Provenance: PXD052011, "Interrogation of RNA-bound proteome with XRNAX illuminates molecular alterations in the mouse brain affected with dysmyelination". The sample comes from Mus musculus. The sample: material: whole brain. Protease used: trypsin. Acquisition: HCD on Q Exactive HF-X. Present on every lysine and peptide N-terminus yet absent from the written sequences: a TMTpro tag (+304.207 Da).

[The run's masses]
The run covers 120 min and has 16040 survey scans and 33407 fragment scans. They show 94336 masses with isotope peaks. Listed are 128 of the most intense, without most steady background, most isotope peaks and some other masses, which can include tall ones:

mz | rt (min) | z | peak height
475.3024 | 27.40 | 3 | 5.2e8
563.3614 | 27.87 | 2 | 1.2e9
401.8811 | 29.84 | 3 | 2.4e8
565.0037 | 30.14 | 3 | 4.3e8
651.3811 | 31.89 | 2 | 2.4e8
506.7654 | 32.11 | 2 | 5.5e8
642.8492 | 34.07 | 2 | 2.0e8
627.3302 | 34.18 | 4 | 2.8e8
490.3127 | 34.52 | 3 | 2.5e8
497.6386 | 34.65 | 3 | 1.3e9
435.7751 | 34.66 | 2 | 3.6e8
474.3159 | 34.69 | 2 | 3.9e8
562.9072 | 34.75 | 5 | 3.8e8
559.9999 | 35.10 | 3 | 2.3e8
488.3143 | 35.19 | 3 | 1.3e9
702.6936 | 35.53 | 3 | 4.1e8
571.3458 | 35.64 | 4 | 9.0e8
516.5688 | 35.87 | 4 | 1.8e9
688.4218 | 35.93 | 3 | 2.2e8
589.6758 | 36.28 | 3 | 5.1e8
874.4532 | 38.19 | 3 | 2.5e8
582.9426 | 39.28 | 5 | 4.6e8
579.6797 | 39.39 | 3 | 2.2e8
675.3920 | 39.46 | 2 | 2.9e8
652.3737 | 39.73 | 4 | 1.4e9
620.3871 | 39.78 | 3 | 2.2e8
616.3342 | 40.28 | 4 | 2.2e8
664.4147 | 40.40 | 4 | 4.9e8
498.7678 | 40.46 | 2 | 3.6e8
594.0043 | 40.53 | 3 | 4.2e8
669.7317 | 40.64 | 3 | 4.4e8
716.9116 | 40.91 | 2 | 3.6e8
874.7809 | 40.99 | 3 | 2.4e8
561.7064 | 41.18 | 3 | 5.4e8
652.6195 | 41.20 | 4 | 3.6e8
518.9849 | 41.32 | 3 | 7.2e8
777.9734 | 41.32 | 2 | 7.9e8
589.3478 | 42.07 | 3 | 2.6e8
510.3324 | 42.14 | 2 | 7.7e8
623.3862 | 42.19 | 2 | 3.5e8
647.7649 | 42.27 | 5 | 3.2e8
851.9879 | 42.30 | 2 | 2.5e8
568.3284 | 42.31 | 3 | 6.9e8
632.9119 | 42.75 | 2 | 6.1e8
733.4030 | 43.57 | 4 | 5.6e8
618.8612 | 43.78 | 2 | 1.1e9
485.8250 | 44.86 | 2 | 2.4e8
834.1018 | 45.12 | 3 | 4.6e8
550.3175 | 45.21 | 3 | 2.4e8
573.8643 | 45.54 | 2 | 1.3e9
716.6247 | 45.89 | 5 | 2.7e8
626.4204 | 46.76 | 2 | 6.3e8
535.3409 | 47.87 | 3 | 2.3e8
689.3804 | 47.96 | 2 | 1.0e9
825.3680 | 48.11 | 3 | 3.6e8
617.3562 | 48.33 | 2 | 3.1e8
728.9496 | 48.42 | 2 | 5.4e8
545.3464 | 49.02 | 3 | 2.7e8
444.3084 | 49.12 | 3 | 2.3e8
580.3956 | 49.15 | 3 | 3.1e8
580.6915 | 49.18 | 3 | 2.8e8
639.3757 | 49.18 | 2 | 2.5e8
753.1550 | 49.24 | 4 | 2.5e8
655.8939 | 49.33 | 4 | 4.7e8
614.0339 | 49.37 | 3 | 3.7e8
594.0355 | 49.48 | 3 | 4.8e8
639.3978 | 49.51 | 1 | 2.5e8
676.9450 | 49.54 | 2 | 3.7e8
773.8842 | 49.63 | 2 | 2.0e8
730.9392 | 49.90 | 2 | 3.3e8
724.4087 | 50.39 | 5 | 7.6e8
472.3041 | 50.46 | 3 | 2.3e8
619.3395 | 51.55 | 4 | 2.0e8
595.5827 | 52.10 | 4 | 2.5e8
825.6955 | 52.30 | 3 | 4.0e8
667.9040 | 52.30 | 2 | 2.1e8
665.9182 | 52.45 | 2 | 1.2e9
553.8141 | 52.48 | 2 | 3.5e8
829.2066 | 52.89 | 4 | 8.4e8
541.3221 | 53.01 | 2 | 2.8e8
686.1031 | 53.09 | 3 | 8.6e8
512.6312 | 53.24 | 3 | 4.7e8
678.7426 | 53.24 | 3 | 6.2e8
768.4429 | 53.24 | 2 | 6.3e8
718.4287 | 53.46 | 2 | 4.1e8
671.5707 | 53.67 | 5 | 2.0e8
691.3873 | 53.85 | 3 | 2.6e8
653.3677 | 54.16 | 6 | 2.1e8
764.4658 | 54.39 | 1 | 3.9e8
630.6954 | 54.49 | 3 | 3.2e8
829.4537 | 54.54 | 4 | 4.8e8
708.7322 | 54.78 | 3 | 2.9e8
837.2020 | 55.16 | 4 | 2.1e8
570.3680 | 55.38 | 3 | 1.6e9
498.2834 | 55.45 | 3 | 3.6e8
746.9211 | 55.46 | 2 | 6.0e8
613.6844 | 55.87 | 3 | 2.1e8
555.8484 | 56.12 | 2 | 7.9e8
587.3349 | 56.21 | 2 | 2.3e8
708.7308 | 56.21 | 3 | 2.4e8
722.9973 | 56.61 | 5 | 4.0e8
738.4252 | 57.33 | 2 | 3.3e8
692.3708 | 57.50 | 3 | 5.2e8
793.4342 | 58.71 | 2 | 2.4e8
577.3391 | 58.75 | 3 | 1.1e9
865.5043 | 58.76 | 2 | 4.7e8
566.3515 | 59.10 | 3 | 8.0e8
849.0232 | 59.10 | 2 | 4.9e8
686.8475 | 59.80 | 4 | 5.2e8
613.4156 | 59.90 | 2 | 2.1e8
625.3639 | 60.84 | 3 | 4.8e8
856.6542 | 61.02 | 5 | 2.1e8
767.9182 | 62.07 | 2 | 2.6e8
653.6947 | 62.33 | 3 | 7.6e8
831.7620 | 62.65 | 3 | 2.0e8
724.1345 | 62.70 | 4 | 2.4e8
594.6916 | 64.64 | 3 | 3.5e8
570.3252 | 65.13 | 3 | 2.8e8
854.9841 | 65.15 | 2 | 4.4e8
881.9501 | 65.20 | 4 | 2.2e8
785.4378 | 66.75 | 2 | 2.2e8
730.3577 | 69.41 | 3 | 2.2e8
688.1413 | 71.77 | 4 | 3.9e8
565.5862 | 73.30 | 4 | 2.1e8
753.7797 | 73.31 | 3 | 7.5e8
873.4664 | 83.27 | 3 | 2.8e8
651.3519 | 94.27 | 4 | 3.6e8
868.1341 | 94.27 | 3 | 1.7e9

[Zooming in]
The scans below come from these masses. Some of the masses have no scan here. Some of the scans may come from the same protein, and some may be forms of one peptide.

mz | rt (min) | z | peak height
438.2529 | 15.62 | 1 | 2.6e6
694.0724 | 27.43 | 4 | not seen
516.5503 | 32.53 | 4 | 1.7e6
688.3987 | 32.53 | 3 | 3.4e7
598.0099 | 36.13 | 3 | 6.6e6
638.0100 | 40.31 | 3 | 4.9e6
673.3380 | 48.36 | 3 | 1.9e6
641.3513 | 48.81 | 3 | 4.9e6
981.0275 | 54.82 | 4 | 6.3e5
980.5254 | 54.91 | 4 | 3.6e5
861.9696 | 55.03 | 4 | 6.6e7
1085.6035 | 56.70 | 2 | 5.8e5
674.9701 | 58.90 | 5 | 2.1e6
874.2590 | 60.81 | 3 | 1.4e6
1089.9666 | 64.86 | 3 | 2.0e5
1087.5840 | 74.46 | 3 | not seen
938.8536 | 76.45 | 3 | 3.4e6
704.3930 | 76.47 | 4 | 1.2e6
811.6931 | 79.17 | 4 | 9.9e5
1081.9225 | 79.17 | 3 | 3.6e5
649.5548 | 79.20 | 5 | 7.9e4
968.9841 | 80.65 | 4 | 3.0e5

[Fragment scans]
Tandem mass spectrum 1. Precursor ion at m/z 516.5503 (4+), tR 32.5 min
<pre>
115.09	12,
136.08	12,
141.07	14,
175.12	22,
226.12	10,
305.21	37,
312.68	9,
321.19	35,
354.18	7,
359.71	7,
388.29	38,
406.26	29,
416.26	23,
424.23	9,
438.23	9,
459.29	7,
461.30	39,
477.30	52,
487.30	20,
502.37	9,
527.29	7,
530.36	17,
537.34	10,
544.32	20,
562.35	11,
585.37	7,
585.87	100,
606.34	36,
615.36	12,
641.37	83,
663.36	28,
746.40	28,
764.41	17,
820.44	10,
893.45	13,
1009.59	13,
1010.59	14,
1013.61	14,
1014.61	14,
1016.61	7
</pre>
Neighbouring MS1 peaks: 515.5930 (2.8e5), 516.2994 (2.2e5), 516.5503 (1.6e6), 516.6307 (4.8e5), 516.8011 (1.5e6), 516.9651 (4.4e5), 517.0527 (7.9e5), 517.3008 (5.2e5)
Match: TAEGTEPKPQGAIR (very high, 99%)
Protein: Ankyrin-2 (Ank2, Q8C8R3)
Interpreted peaks:
- y1, 175.12
- y4, 416.26
- y5, 544.32
- y6, 641.37
- y6^2, 321.19
- y7^2, 537.34
- y8^2, 585.87
- b1, 406.26
- b2, 477.30
- b3, 606.34
- b4, 663.36
- b5, 764.41
- b6, 893.45
- y5-NH3, 527.29
- y6-NH3^2, 312.68
- b2-H2O, 459.29
- b5-H2O, 746.40
- internal-PQ, 226.12
- internal-PQGA, 354.18
- internal-PK-CO, 502.37
- internal-PK, 530.36
- whole tag, 305.21

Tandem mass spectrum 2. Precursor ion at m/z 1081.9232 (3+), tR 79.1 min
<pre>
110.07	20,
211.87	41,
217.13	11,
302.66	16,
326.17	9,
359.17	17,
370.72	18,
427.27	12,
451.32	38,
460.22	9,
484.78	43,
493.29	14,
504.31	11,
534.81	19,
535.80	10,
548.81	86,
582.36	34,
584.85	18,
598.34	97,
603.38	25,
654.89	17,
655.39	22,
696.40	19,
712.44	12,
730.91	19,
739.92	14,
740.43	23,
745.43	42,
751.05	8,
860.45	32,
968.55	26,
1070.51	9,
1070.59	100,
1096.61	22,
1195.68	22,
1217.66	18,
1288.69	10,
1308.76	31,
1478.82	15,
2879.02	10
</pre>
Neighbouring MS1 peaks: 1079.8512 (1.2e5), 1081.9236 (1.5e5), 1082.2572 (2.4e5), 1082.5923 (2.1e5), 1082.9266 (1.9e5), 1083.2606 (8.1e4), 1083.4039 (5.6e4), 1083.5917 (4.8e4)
Match: AQVHLDQVITSPFNTAFPLDYMK (very high, 99%)
Protein: Ankyrin-2 (Ank2, Q8C8R3)
Interpreted peaks:
- y1, 451.32
- y2, 582.36
- y3, 745.43
- y4, 860.45
- y6, 1070.59
- y6^2, 535.80
- y7, 1217.66
- y8, 1288.69
- b2, 504.31
- b3, 603.38
- b4, 740.43
- b4^2, 370.72
- b5^2, 427.27
- b6, 968.55
- b6^2, 484.78
- b7, 1096.61
- b7^2, 548.81
- b8, 1195.68
- b8^2, 598.34
- b9, 1308.76
- b9^2, 654.89
- b10-H2O^2, 696.40
- b11-H2O, 1478.82
- b11-H2O^2, 739.92
- a4, 712.44
- internal-PLD, 326.17
- internal-PFN, 359.17
- internal-PFNT, 460.22
- imm(H), 110.07
- b9^2 isotope, 655.39

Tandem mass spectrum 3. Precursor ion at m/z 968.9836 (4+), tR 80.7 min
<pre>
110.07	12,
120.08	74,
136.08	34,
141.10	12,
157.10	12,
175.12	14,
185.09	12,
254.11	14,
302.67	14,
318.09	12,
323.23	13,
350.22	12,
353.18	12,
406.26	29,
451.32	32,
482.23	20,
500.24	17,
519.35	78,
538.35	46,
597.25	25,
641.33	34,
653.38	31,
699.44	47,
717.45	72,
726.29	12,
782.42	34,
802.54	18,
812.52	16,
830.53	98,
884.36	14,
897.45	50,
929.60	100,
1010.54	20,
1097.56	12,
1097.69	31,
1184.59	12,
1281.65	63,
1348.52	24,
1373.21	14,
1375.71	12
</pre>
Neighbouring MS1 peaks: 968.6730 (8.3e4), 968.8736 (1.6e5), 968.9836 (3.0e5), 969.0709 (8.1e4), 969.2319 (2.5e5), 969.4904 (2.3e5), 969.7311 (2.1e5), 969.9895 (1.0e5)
Match: TLPTLVPAPPSAEDESAFSDDFPSSLDEDSK (very high, 99%)
Protein: Ankyrin-2 (Ank2, Q8C8R3)
Interpreted peaks:
- y1, 451.32
- y2, 538.35
- y3, 653.38
- y4, 782.42
- y5, 897.45
- y6, 1010.54
- y7, 1097.56
- y8, 1184.59
- y9, 1281.65
- y9^2, 641.33
- b1, 406.26
- b2, 519.35
- b4, 717.45
- b5, 830.53
- b6, 929.60
- b8, 1097.69
- b4-H2O, 699.44
- b5-H2O, 812.52
- a5, 802.54
- internal-PS-CO, 157.10
- internal-PS, 185.09
- internal-SDD, 318.09
- internal-APPS, 353.18
- internal-PPSAE, 482.23
- internal-PSSLD, 500.24
- internal-PPSAED, 597.25
- imm(F), 120.08

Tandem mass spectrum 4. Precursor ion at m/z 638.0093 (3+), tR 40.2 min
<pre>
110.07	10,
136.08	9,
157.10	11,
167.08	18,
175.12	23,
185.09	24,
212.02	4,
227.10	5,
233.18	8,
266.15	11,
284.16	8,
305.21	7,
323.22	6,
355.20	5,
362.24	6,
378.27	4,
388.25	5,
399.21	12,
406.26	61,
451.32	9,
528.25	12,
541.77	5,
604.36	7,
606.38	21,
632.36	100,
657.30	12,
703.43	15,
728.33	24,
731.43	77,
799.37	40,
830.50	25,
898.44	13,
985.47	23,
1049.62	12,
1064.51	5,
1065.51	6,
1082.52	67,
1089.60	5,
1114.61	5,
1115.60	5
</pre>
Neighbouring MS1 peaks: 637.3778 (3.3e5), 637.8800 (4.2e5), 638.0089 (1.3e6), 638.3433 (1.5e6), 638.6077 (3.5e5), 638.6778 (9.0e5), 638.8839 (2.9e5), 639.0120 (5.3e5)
Match: TPEVVPSVAAEESHR (very high, 99%)
Protein: Ankyrin-2 (Ank2, Q8C8R3)
Interpreted peaks:
- y1, 175.12
- y3, 399.21
- y4, 528.25
- y5, 657.30
- y6, 728.33
- y7, 799.37
- y8, 898.44
- y9, 985.47
- y10, 1082.52
- y10^2, 541.77
- b1, 406.26
- b3, 632.36
- b4, 731.43
- b5, 830.50
- y10-H2O, 1064.51
- y10-NH3, 1065.51
- a1, 378.27
- a3, 604.36
- a4, 703.43
- internal-PS-CO, 157.10
- internal-PS-H2O, 167.08
- internal-PS, 185.09
- internal-PE, 227.10
- internal-VPS-H2O, 266.15
- internal-VPS, 284.16
- internal-PSVA, 355.20
- imm(H), 110.07
- whole tag, 305.21

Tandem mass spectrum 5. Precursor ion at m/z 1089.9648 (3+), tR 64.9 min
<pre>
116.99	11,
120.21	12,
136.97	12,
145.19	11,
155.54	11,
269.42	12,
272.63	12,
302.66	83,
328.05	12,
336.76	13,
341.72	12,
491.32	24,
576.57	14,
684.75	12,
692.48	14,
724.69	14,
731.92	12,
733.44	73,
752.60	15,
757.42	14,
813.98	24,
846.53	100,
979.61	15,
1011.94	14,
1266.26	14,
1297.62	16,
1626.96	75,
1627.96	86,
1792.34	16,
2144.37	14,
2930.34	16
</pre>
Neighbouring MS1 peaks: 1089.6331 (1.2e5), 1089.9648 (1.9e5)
Match: SVIEIPTAPVDNVPSAESKPQIPIR at M+2 (low, 55%)
Protein: Ankyrin-2 (Ank2, Q8C8R3), if the peptide is right
Interpreted peaks:
- y12, 1626.96
- y12^2, 813.98
- b2, 491.32
- b4, 733.44
- b5, 846.53
- y12 isotope, 1627.96

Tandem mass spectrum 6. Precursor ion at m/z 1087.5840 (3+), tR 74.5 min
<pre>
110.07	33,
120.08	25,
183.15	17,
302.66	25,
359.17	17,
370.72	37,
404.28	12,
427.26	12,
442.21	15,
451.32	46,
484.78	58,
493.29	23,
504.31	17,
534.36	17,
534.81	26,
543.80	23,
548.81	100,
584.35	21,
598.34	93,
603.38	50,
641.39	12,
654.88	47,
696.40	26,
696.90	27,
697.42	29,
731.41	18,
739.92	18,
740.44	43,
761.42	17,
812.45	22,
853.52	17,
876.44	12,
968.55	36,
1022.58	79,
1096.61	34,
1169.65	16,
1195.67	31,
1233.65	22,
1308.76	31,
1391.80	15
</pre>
Match: AQVHLDQVITSPFNTAFPLDYM[Oxidation]K at M+1 (moderate, 65%); AQVHLDQVITSPFN[Deamidated]TAFPLDYM[Oxidation]K (very low, 30%)
Either deamidation, or the instrument picked a heavier isotope.
Protein: Ankyrin-2 (Ank2, Q8C8R3)
Interpreted peaks for the first candidate:
- y1, 451.32
- y3, 761.42
- y4, 876.44
- y6^2, 543.80
- y7, 1233.65
- b2, 504.31
- b3, 603.38
- b4, 740.44
- b4^2, 370.72
- b5, 853.52
- b5^2, 427.26
- b6, 968.55
- b6^2, 484.78
- b7, 1096.61
- b7^2, 548.81
- b8, 1195.67
- b8^2, 598.34
- b9, 1308.76
- b9^2, 654.88
- y2-CH4SO, 534.36
- y3-CH4SO, 697.42
- y4-CH4SO, 812.45
- y6-CH4SO, 1022.58
- y7-CH4SO, 1169.65
- b10-H2O, 1391.80
- b10-H2O^2, 696.40
- b11-H2O^2, 739.92
- internal-PFN, 359.17
- imm(H), 110.07
- imm(F), 120.08
- b10-H2O^2 isotope, 696.90

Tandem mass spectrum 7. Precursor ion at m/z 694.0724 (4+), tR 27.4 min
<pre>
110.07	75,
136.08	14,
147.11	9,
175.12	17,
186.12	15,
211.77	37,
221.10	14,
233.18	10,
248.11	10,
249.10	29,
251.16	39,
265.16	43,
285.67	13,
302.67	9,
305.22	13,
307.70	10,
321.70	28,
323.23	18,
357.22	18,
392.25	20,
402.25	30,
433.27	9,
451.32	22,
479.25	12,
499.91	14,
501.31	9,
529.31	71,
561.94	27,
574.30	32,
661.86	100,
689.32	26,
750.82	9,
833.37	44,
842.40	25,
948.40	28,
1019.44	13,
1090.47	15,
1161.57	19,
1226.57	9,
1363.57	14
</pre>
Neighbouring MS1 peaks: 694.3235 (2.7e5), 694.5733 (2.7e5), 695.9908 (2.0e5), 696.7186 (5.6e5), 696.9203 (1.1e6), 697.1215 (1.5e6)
Match: SHLAEDSQTHSADAADGSDGDLNR (very high, 99%)
Protein: Ankyrin-2 (Ank2, Q8C8R3)
Interpreted peaks:
- y1, 175.12
- y3, 402.25
- y5, 574.30
- y6, 689.32
- y8, 833.37
- y9, 948.40
- y10, 1019.44
- y11, 1090.47
- y14, 1363.57
- y15^2, 750.82
- b1, 392.25
- b2, 529.31
- b2^2, 265.16
- b3^2, 321.70
- b4^2, 357.22
- b6^2, 479.25
- b11^3, 499.91
- b13^2, 842.40
- b13^3, 561.94
- a2, 501.31
- imm(H), 110.07
- whole tag, 305.22

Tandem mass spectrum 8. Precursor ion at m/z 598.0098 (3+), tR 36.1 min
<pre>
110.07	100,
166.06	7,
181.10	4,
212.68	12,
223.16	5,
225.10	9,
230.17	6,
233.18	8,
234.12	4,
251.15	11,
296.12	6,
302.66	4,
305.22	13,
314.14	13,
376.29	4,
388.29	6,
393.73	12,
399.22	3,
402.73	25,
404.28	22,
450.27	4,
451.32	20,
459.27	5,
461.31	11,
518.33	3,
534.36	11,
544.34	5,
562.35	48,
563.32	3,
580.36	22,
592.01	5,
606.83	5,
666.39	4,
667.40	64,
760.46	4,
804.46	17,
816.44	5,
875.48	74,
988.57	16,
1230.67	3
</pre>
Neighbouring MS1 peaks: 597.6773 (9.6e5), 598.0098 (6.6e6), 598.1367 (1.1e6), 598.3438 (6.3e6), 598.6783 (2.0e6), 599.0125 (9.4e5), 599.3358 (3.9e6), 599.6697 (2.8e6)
Match: VGTPTDIHSEK (very high, 99%)
Protein: Ankyrin-2 (Ank2, Q8C8R3)
Interpreted peaks:
- y1, 451.32
- y2, 580.36
- y3, 667.40
- y4, 804.46
- y4^2, 402.73
- y5^2, 459.27
- y8, 1230.67
- b1, 404.28
- b2, 461.31
- b3, 562.35
- b5, 760.46
- b6, 875.48
- b7, 988.57
- b8^2, 563.32
- b9^2, 606.83
- y4-H2O^2, 393.73
- y5-H2O^2, 450.27
- b3-H2O, 544.34
- a1, 376.29
- a3, 534.36
- precursor-H2O^3, 592.01
- internal-IH-CO, 223.16
- internal-HS, 225.10
- internal-IH, 251.15
- internal-PTD-H2O, 296.12
- internal-PTD, 314.14
- imm(H), 110.07
- whole tag, 305.22

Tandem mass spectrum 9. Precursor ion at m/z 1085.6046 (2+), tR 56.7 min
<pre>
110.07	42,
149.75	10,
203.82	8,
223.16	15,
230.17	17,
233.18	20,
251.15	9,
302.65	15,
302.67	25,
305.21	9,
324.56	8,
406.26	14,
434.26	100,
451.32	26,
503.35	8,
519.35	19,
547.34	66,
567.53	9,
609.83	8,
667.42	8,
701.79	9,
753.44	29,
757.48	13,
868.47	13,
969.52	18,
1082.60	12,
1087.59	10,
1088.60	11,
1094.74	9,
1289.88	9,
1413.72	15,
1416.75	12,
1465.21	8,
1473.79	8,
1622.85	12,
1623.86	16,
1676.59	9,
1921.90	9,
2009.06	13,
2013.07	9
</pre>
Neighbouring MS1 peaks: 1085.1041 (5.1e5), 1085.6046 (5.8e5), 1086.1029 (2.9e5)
Match: ELPITNDITDSSQK at M+1 (very high, 99%)
Protein: Ankyrin-2 (Ank2, Q8C8R3)
Interpreted peaks:
- y1, 451.32
- y4, 753.44
- y5, 868.47
- y6, 969.52
- y7, 1082.60
- y12, 1622.85
- b1, 434.26
- b2, 547.34
- b4, 757.48
- b7, 1087.59
- b10, 1416.75
- a1, 406.26
- a2, 519.35
- whole tag, 305.21
- b7 isotope, 1088.60
- y12 isotope, 1623.86

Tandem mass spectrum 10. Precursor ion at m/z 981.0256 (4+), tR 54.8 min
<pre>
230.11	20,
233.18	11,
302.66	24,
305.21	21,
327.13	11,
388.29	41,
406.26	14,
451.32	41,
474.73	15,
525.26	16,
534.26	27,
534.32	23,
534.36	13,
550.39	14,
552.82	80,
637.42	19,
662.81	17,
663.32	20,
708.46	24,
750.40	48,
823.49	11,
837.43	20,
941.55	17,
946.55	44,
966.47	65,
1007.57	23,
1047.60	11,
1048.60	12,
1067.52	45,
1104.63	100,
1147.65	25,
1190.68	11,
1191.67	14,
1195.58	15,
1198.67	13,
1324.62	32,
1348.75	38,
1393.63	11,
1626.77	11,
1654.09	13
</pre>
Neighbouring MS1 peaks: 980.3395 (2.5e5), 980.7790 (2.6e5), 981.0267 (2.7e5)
Match: TQSESETQESLTPSEVTKPFPPSDASVK at M+2 (very high, 99%)
Protein: Ankyrin-2 (Ank2, Q8C8R3)
Interpreted peaks:
- y1, 451.32
- y2, 550.39
- y3, 637.42
- y4, 708.46
- y5, 823.49
- y7, 1007.57
- y8, 1104.63
- y8^2, 552.82
- y10, 1348.75
- y12^2, 941.55
- y16^2, 1147.65
- b1, 406.26
- b2, 534.32
- b4, 750.40
- b5, 837.43
- b6, 966.47
- b7, 1067.52
- b8, 1195.58
- b9, 1324.62
- b10-H2O, 1393.63
- internal-TQ, 230.11
- internal-TK, 534.36
- internal-PSEVTK, 946.55
- whole tag, 305.21

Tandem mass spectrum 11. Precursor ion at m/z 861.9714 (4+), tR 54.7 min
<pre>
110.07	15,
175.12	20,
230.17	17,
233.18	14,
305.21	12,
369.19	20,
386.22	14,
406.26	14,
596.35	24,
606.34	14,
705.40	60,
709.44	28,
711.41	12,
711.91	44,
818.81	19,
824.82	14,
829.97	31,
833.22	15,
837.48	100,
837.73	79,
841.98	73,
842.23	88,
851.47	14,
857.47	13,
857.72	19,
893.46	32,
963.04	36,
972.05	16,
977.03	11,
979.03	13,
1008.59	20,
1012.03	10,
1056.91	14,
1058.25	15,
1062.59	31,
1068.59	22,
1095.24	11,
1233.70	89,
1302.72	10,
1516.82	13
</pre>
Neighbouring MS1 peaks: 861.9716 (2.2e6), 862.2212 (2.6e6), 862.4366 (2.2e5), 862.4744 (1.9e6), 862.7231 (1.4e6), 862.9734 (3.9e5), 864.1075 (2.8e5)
Compared with scan 1, the neutral mass is about 1381.68 Da heavier. Recurring here: scan 1's b1, b3, b6 and y1. Shifted by that mass, divided by the ion's charge: that scan's y6^2 to 1012.03 (y18^2 here).
Match: TAEGTEPKPQGAIRS[Phospho]PQGLELPLPNR (high, 85%)
Protein: Ankyrin-2 (Ank2, Q8C8R3)
Interpreted peaks:
- y1, 175.12
- y3, 386.22
- y5, 596.35
- y6, 709.44
- y9, 1008.59
- y11, 1233.70
- y18^2, 1012.03
- y20^3, 851.47
- b1, 406.26
- b3, 606.34
- b6, 893.46
- b8^2, 711.91
- y3-NH3, 369.19
- y12-H3PO4, 1302.72
- y18-H3PO4^2, 963.04
- precursor-H3PO4^4, 837.48
- precursor-H2O^4, 857.47
- precursor-NH3^4, 857.72
- whole tag, 305.21
- precursor-H3PO4^4 isotope, 837.73

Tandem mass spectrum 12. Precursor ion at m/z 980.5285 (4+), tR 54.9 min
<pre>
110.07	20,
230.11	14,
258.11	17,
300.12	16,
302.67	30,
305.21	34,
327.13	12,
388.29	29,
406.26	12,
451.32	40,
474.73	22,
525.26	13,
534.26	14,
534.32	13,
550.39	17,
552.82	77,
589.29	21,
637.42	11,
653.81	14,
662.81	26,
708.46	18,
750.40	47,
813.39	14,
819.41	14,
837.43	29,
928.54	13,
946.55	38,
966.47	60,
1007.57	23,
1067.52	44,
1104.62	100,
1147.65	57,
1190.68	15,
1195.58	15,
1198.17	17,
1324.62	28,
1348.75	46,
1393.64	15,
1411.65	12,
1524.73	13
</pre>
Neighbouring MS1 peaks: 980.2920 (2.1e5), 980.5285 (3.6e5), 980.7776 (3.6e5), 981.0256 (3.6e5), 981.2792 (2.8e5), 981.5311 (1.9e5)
Match: TQSESETQESLTPSEVTKPFPPSDASVK (very high, 99%)
Protein: Ankyrin-2 (Ank2, Q8C8R3)
Interpreted peaks:
- y1, 451.32
- y2, 550.39
- y3, 637.42
- y4, 708.46
- y7, 1007.57
- y8, 1104.62
- y8^2, 552.82
- y10, 1348.75
- y16^2, 1147.65
- y17^2, 1198.17
- b1, 406.26
- b2, 534.32
- b4, 750.40
- b5, 837.43
- b6, 966.47
- b7, 1067.52
- b8, 1195.58
- b9, 1324.62
- b10, 1411.65
- b11, 1524.73
- b5-H2O, 819.41
- b10-H2O, 1393.64
- internal-TQ, 230.11
- internal-QE, 258.11
- internal-PSD, 300.12
- internal-PSEVTK, 946.55
- whole tag, 305.21

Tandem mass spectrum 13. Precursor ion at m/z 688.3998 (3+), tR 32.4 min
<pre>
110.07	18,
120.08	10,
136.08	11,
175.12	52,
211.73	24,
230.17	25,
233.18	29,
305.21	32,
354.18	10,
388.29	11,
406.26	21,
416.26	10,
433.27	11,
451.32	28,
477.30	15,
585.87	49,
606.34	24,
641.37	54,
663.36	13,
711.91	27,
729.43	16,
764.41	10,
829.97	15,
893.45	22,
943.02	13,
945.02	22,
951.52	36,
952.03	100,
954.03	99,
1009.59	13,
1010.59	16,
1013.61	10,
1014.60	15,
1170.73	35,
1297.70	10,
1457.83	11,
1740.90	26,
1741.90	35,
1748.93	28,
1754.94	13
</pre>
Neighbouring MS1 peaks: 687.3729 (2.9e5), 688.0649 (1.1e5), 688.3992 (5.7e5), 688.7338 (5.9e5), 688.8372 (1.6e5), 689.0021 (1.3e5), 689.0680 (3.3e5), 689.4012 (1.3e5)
Same neutral mass as scan 1, in a different charge state and at about the same time. The peaks in common include that scan's b3, b4, b5, b6, y1, y4, y6 and y8^2.
Match: TAEGTEPKPQGAIR (very high, 99%)
Protein: Ankyrin-2 (Ank2, Q8C8R3)
Interpreted peaks:
- y1, 175.12
- y4, 416.26
- y6, 641.37
- y8, 1170.73
- y8^2, 585.87
- y11, 1457.83
- y11^2, 729.43
- b1, 406.26
- b2, 477.30
- b3, 606.34
- b4, 663.36
- b5, 764.41
- b6, 893.45
- b8^2, 711.91
- internal-PQGA, 354.18
- whole tag, 305.21

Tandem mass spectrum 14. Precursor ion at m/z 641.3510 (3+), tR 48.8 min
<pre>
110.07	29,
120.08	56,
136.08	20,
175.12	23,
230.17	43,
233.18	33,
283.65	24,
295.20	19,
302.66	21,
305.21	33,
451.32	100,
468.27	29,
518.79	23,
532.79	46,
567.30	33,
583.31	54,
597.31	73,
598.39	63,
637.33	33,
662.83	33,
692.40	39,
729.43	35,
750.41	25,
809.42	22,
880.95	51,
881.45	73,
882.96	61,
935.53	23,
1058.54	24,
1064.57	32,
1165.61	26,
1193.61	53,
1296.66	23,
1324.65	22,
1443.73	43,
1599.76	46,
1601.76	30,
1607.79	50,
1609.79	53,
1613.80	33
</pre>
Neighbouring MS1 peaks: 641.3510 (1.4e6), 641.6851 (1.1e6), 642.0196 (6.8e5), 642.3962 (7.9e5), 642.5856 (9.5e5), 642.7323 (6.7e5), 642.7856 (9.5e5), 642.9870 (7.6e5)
Match: RFTPEEEMFK (very high, 99%)
Protein: Ankyrin-2 (Ank2, Q8C8R3)
Interpreted peaks:
- y1, 451.32
- y2, 598.39
- y3, 729.43
- b5, 935.53
- b5^2, 468.27
- b6, 1064.57
- b6^2, 532.79
- b7, 1193.61
- b7^2, 597.31
- b8, 1324.65
- b8^2, 662.83
- y8-H2O, 1296.66
- y9-H2O, 1443.73
- b3-NH3, 692.40
- a7, 1165.61
- imm(F), 120.08
- whole tag, 305.21

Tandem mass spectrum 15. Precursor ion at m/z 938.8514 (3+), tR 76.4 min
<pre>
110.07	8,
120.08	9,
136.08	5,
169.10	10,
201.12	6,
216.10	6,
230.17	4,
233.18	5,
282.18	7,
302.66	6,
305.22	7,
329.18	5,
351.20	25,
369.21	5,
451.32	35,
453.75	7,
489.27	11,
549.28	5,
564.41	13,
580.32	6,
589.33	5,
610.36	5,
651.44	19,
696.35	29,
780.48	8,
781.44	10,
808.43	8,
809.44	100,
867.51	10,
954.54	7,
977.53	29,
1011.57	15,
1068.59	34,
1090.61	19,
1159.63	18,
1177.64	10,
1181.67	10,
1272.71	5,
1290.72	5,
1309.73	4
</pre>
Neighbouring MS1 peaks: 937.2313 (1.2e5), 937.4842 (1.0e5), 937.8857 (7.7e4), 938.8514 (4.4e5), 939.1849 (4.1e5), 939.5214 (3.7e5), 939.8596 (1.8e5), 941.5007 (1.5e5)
Match: DEFLPALSLQSGALGGSSESLK (very high, 99%)
Protein: Ankyrin-2 (Ank2, Q8C8R3)
Interpreted peaks:
- y1, 451.32
- y2, 564.41
- y3, 651.44
- y4, 780.48
- y5, 867.51
- y6, 954.54
- y7, 1011.57
- y8, 1068.59
- y9, 1181.67
- y11, 1309.73
- b2, 549.28
- b3, 696.35
- b4, 809.44
- b6, 977.53
- b7, 1090.61
- b8, 1177.64
- b9, 1290.72
- b8-H2O, 1159.63
- b9-H2O, 1272.71
- a4, 781.44
- internal-PA, 169.10
- internal-LS, 201.12
- internal-QS, 216.10
- internal-LPA, 282.18
- internal-SLQ, 329.18
- internal-PALS, 369.21
- internal-PALSLQ, 610.36
- imm(F), 120.08
- whole tag, 305.22

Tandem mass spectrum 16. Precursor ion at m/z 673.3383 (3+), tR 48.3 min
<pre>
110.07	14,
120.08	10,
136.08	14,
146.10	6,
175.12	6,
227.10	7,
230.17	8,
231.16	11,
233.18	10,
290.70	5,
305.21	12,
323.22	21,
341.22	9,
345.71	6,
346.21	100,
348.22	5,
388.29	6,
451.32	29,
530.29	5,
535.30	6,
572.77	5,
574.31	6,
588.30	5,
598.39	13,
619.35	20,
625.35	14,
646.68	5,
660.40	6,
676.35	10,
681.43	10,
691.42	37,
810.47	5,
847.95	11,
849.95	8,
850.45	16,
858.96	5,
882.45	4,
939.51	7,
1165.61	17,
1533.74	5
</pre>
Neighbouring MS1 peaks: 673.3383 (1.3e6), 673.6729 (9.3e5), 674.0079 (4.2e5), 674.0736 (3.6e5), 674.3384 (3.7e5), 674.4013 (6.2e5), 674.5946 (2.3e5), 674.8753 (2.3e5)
Match: RFT[Phospho]PEEEM[Oxidation]FK (very high, 99%)
Protein: Ankyrin-2 (Ank2, Q8C8R3)
Interpreted peaks:
- y1, 451.32
- y2, 598.39
- b1^2, 231.16
- b6^2, 572.77
- y3-CH4SO, 681.43
- y4-CH4SO, 810.47
- y5-CH4SO, 939.51
- y7-CH4SO, 1165.61
- b3-H3PO4, 691.42
- b3-H3PO4^2, 346.21
- b7-H3PO4^2, 588.30
- internal-PE, 227.10
- imm(F), 120.08
- whole tag, 305.21

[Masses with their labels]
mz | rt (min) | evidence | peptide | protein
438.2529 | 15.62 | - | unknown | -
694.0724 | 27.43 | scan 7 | SHLAEDSQTHSADAADGSDGDLNR | Ank2
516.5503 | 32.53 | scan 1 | TAEGTEPKPQGAIR | Ank2
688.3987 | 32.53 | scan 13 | TAEGTEPKPQGAIR | Ank2
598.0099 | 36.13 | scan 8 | VGTPTDIHSEK | Ank2
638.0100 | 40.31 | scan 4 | TPEVVPSVAAEESHR | Ank2
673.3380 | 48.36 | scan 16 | RFT[Phospho]PEEEM[Oxidation]FK | Ank2
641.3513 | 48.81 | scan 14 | RFTPEEEMFK | Ank2
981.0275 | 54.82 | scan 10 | TQSESETQESLTPSEVTKPFPPSDASVK at M+2 | Ank2
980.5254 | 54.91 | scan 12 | TQSESETQESLTPSEVTKPFPPSDASVK | Ank2
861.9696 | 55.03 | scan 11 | TAEGTEPKPQGAIRS[Phospho]PQGLELPLPNR | Ank2
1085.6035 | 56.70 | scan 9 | ELPITNDITDSSQK at M+1 | Ank2
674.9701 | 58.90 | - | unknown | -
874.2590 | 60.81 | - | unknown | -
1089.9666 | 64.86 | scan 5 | SVIEIPTAPVDNVPSAESKPQIPIR at M+2 (uncertain) | Ank2, if the peptide is right
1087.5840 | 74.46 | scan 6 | AQVHLDQVITSPFNTAFPLDYM[Oxidation]K at M+1 (uncertain) | Ank2
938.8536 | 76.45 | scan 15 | DEFLPALSLQSGALGGSSESLK | Ank2
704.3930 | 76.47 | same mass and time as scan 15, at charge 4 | DEFLPALSLQSGALGGSSESLK | Ank2
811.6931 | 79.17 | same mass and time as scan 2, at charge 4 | AQVHLDQVITSPFNTAFPLDYMK | Ank2
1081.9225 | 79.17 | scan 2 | AQVHLDQVITSPFNTAFPLDYMK | Ank2
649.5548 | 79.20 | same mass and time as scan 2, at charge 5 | AQVHLDQVITSPFNTAFPLDYMK | Ank2
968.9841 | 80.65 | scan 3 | TLPTLVPAPPSAEDESAFSDDFPSSLDEDSK | Ank2

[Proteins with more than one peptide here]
- Scans 1, 2, 3, 4, 6, 7, 8, 9, 10, 11, 12, 13, 14, 15 and 16: 11 peptides of Ankyrin-2 (Ank2, Q8C8R3). These scans cover residues 2059-2073, 2125-2169, 2230-2254, 2322-2375, 2540-2549, 2701-2724 and 3261-3291 of its 3898 residues. Scan 5 may belong here too.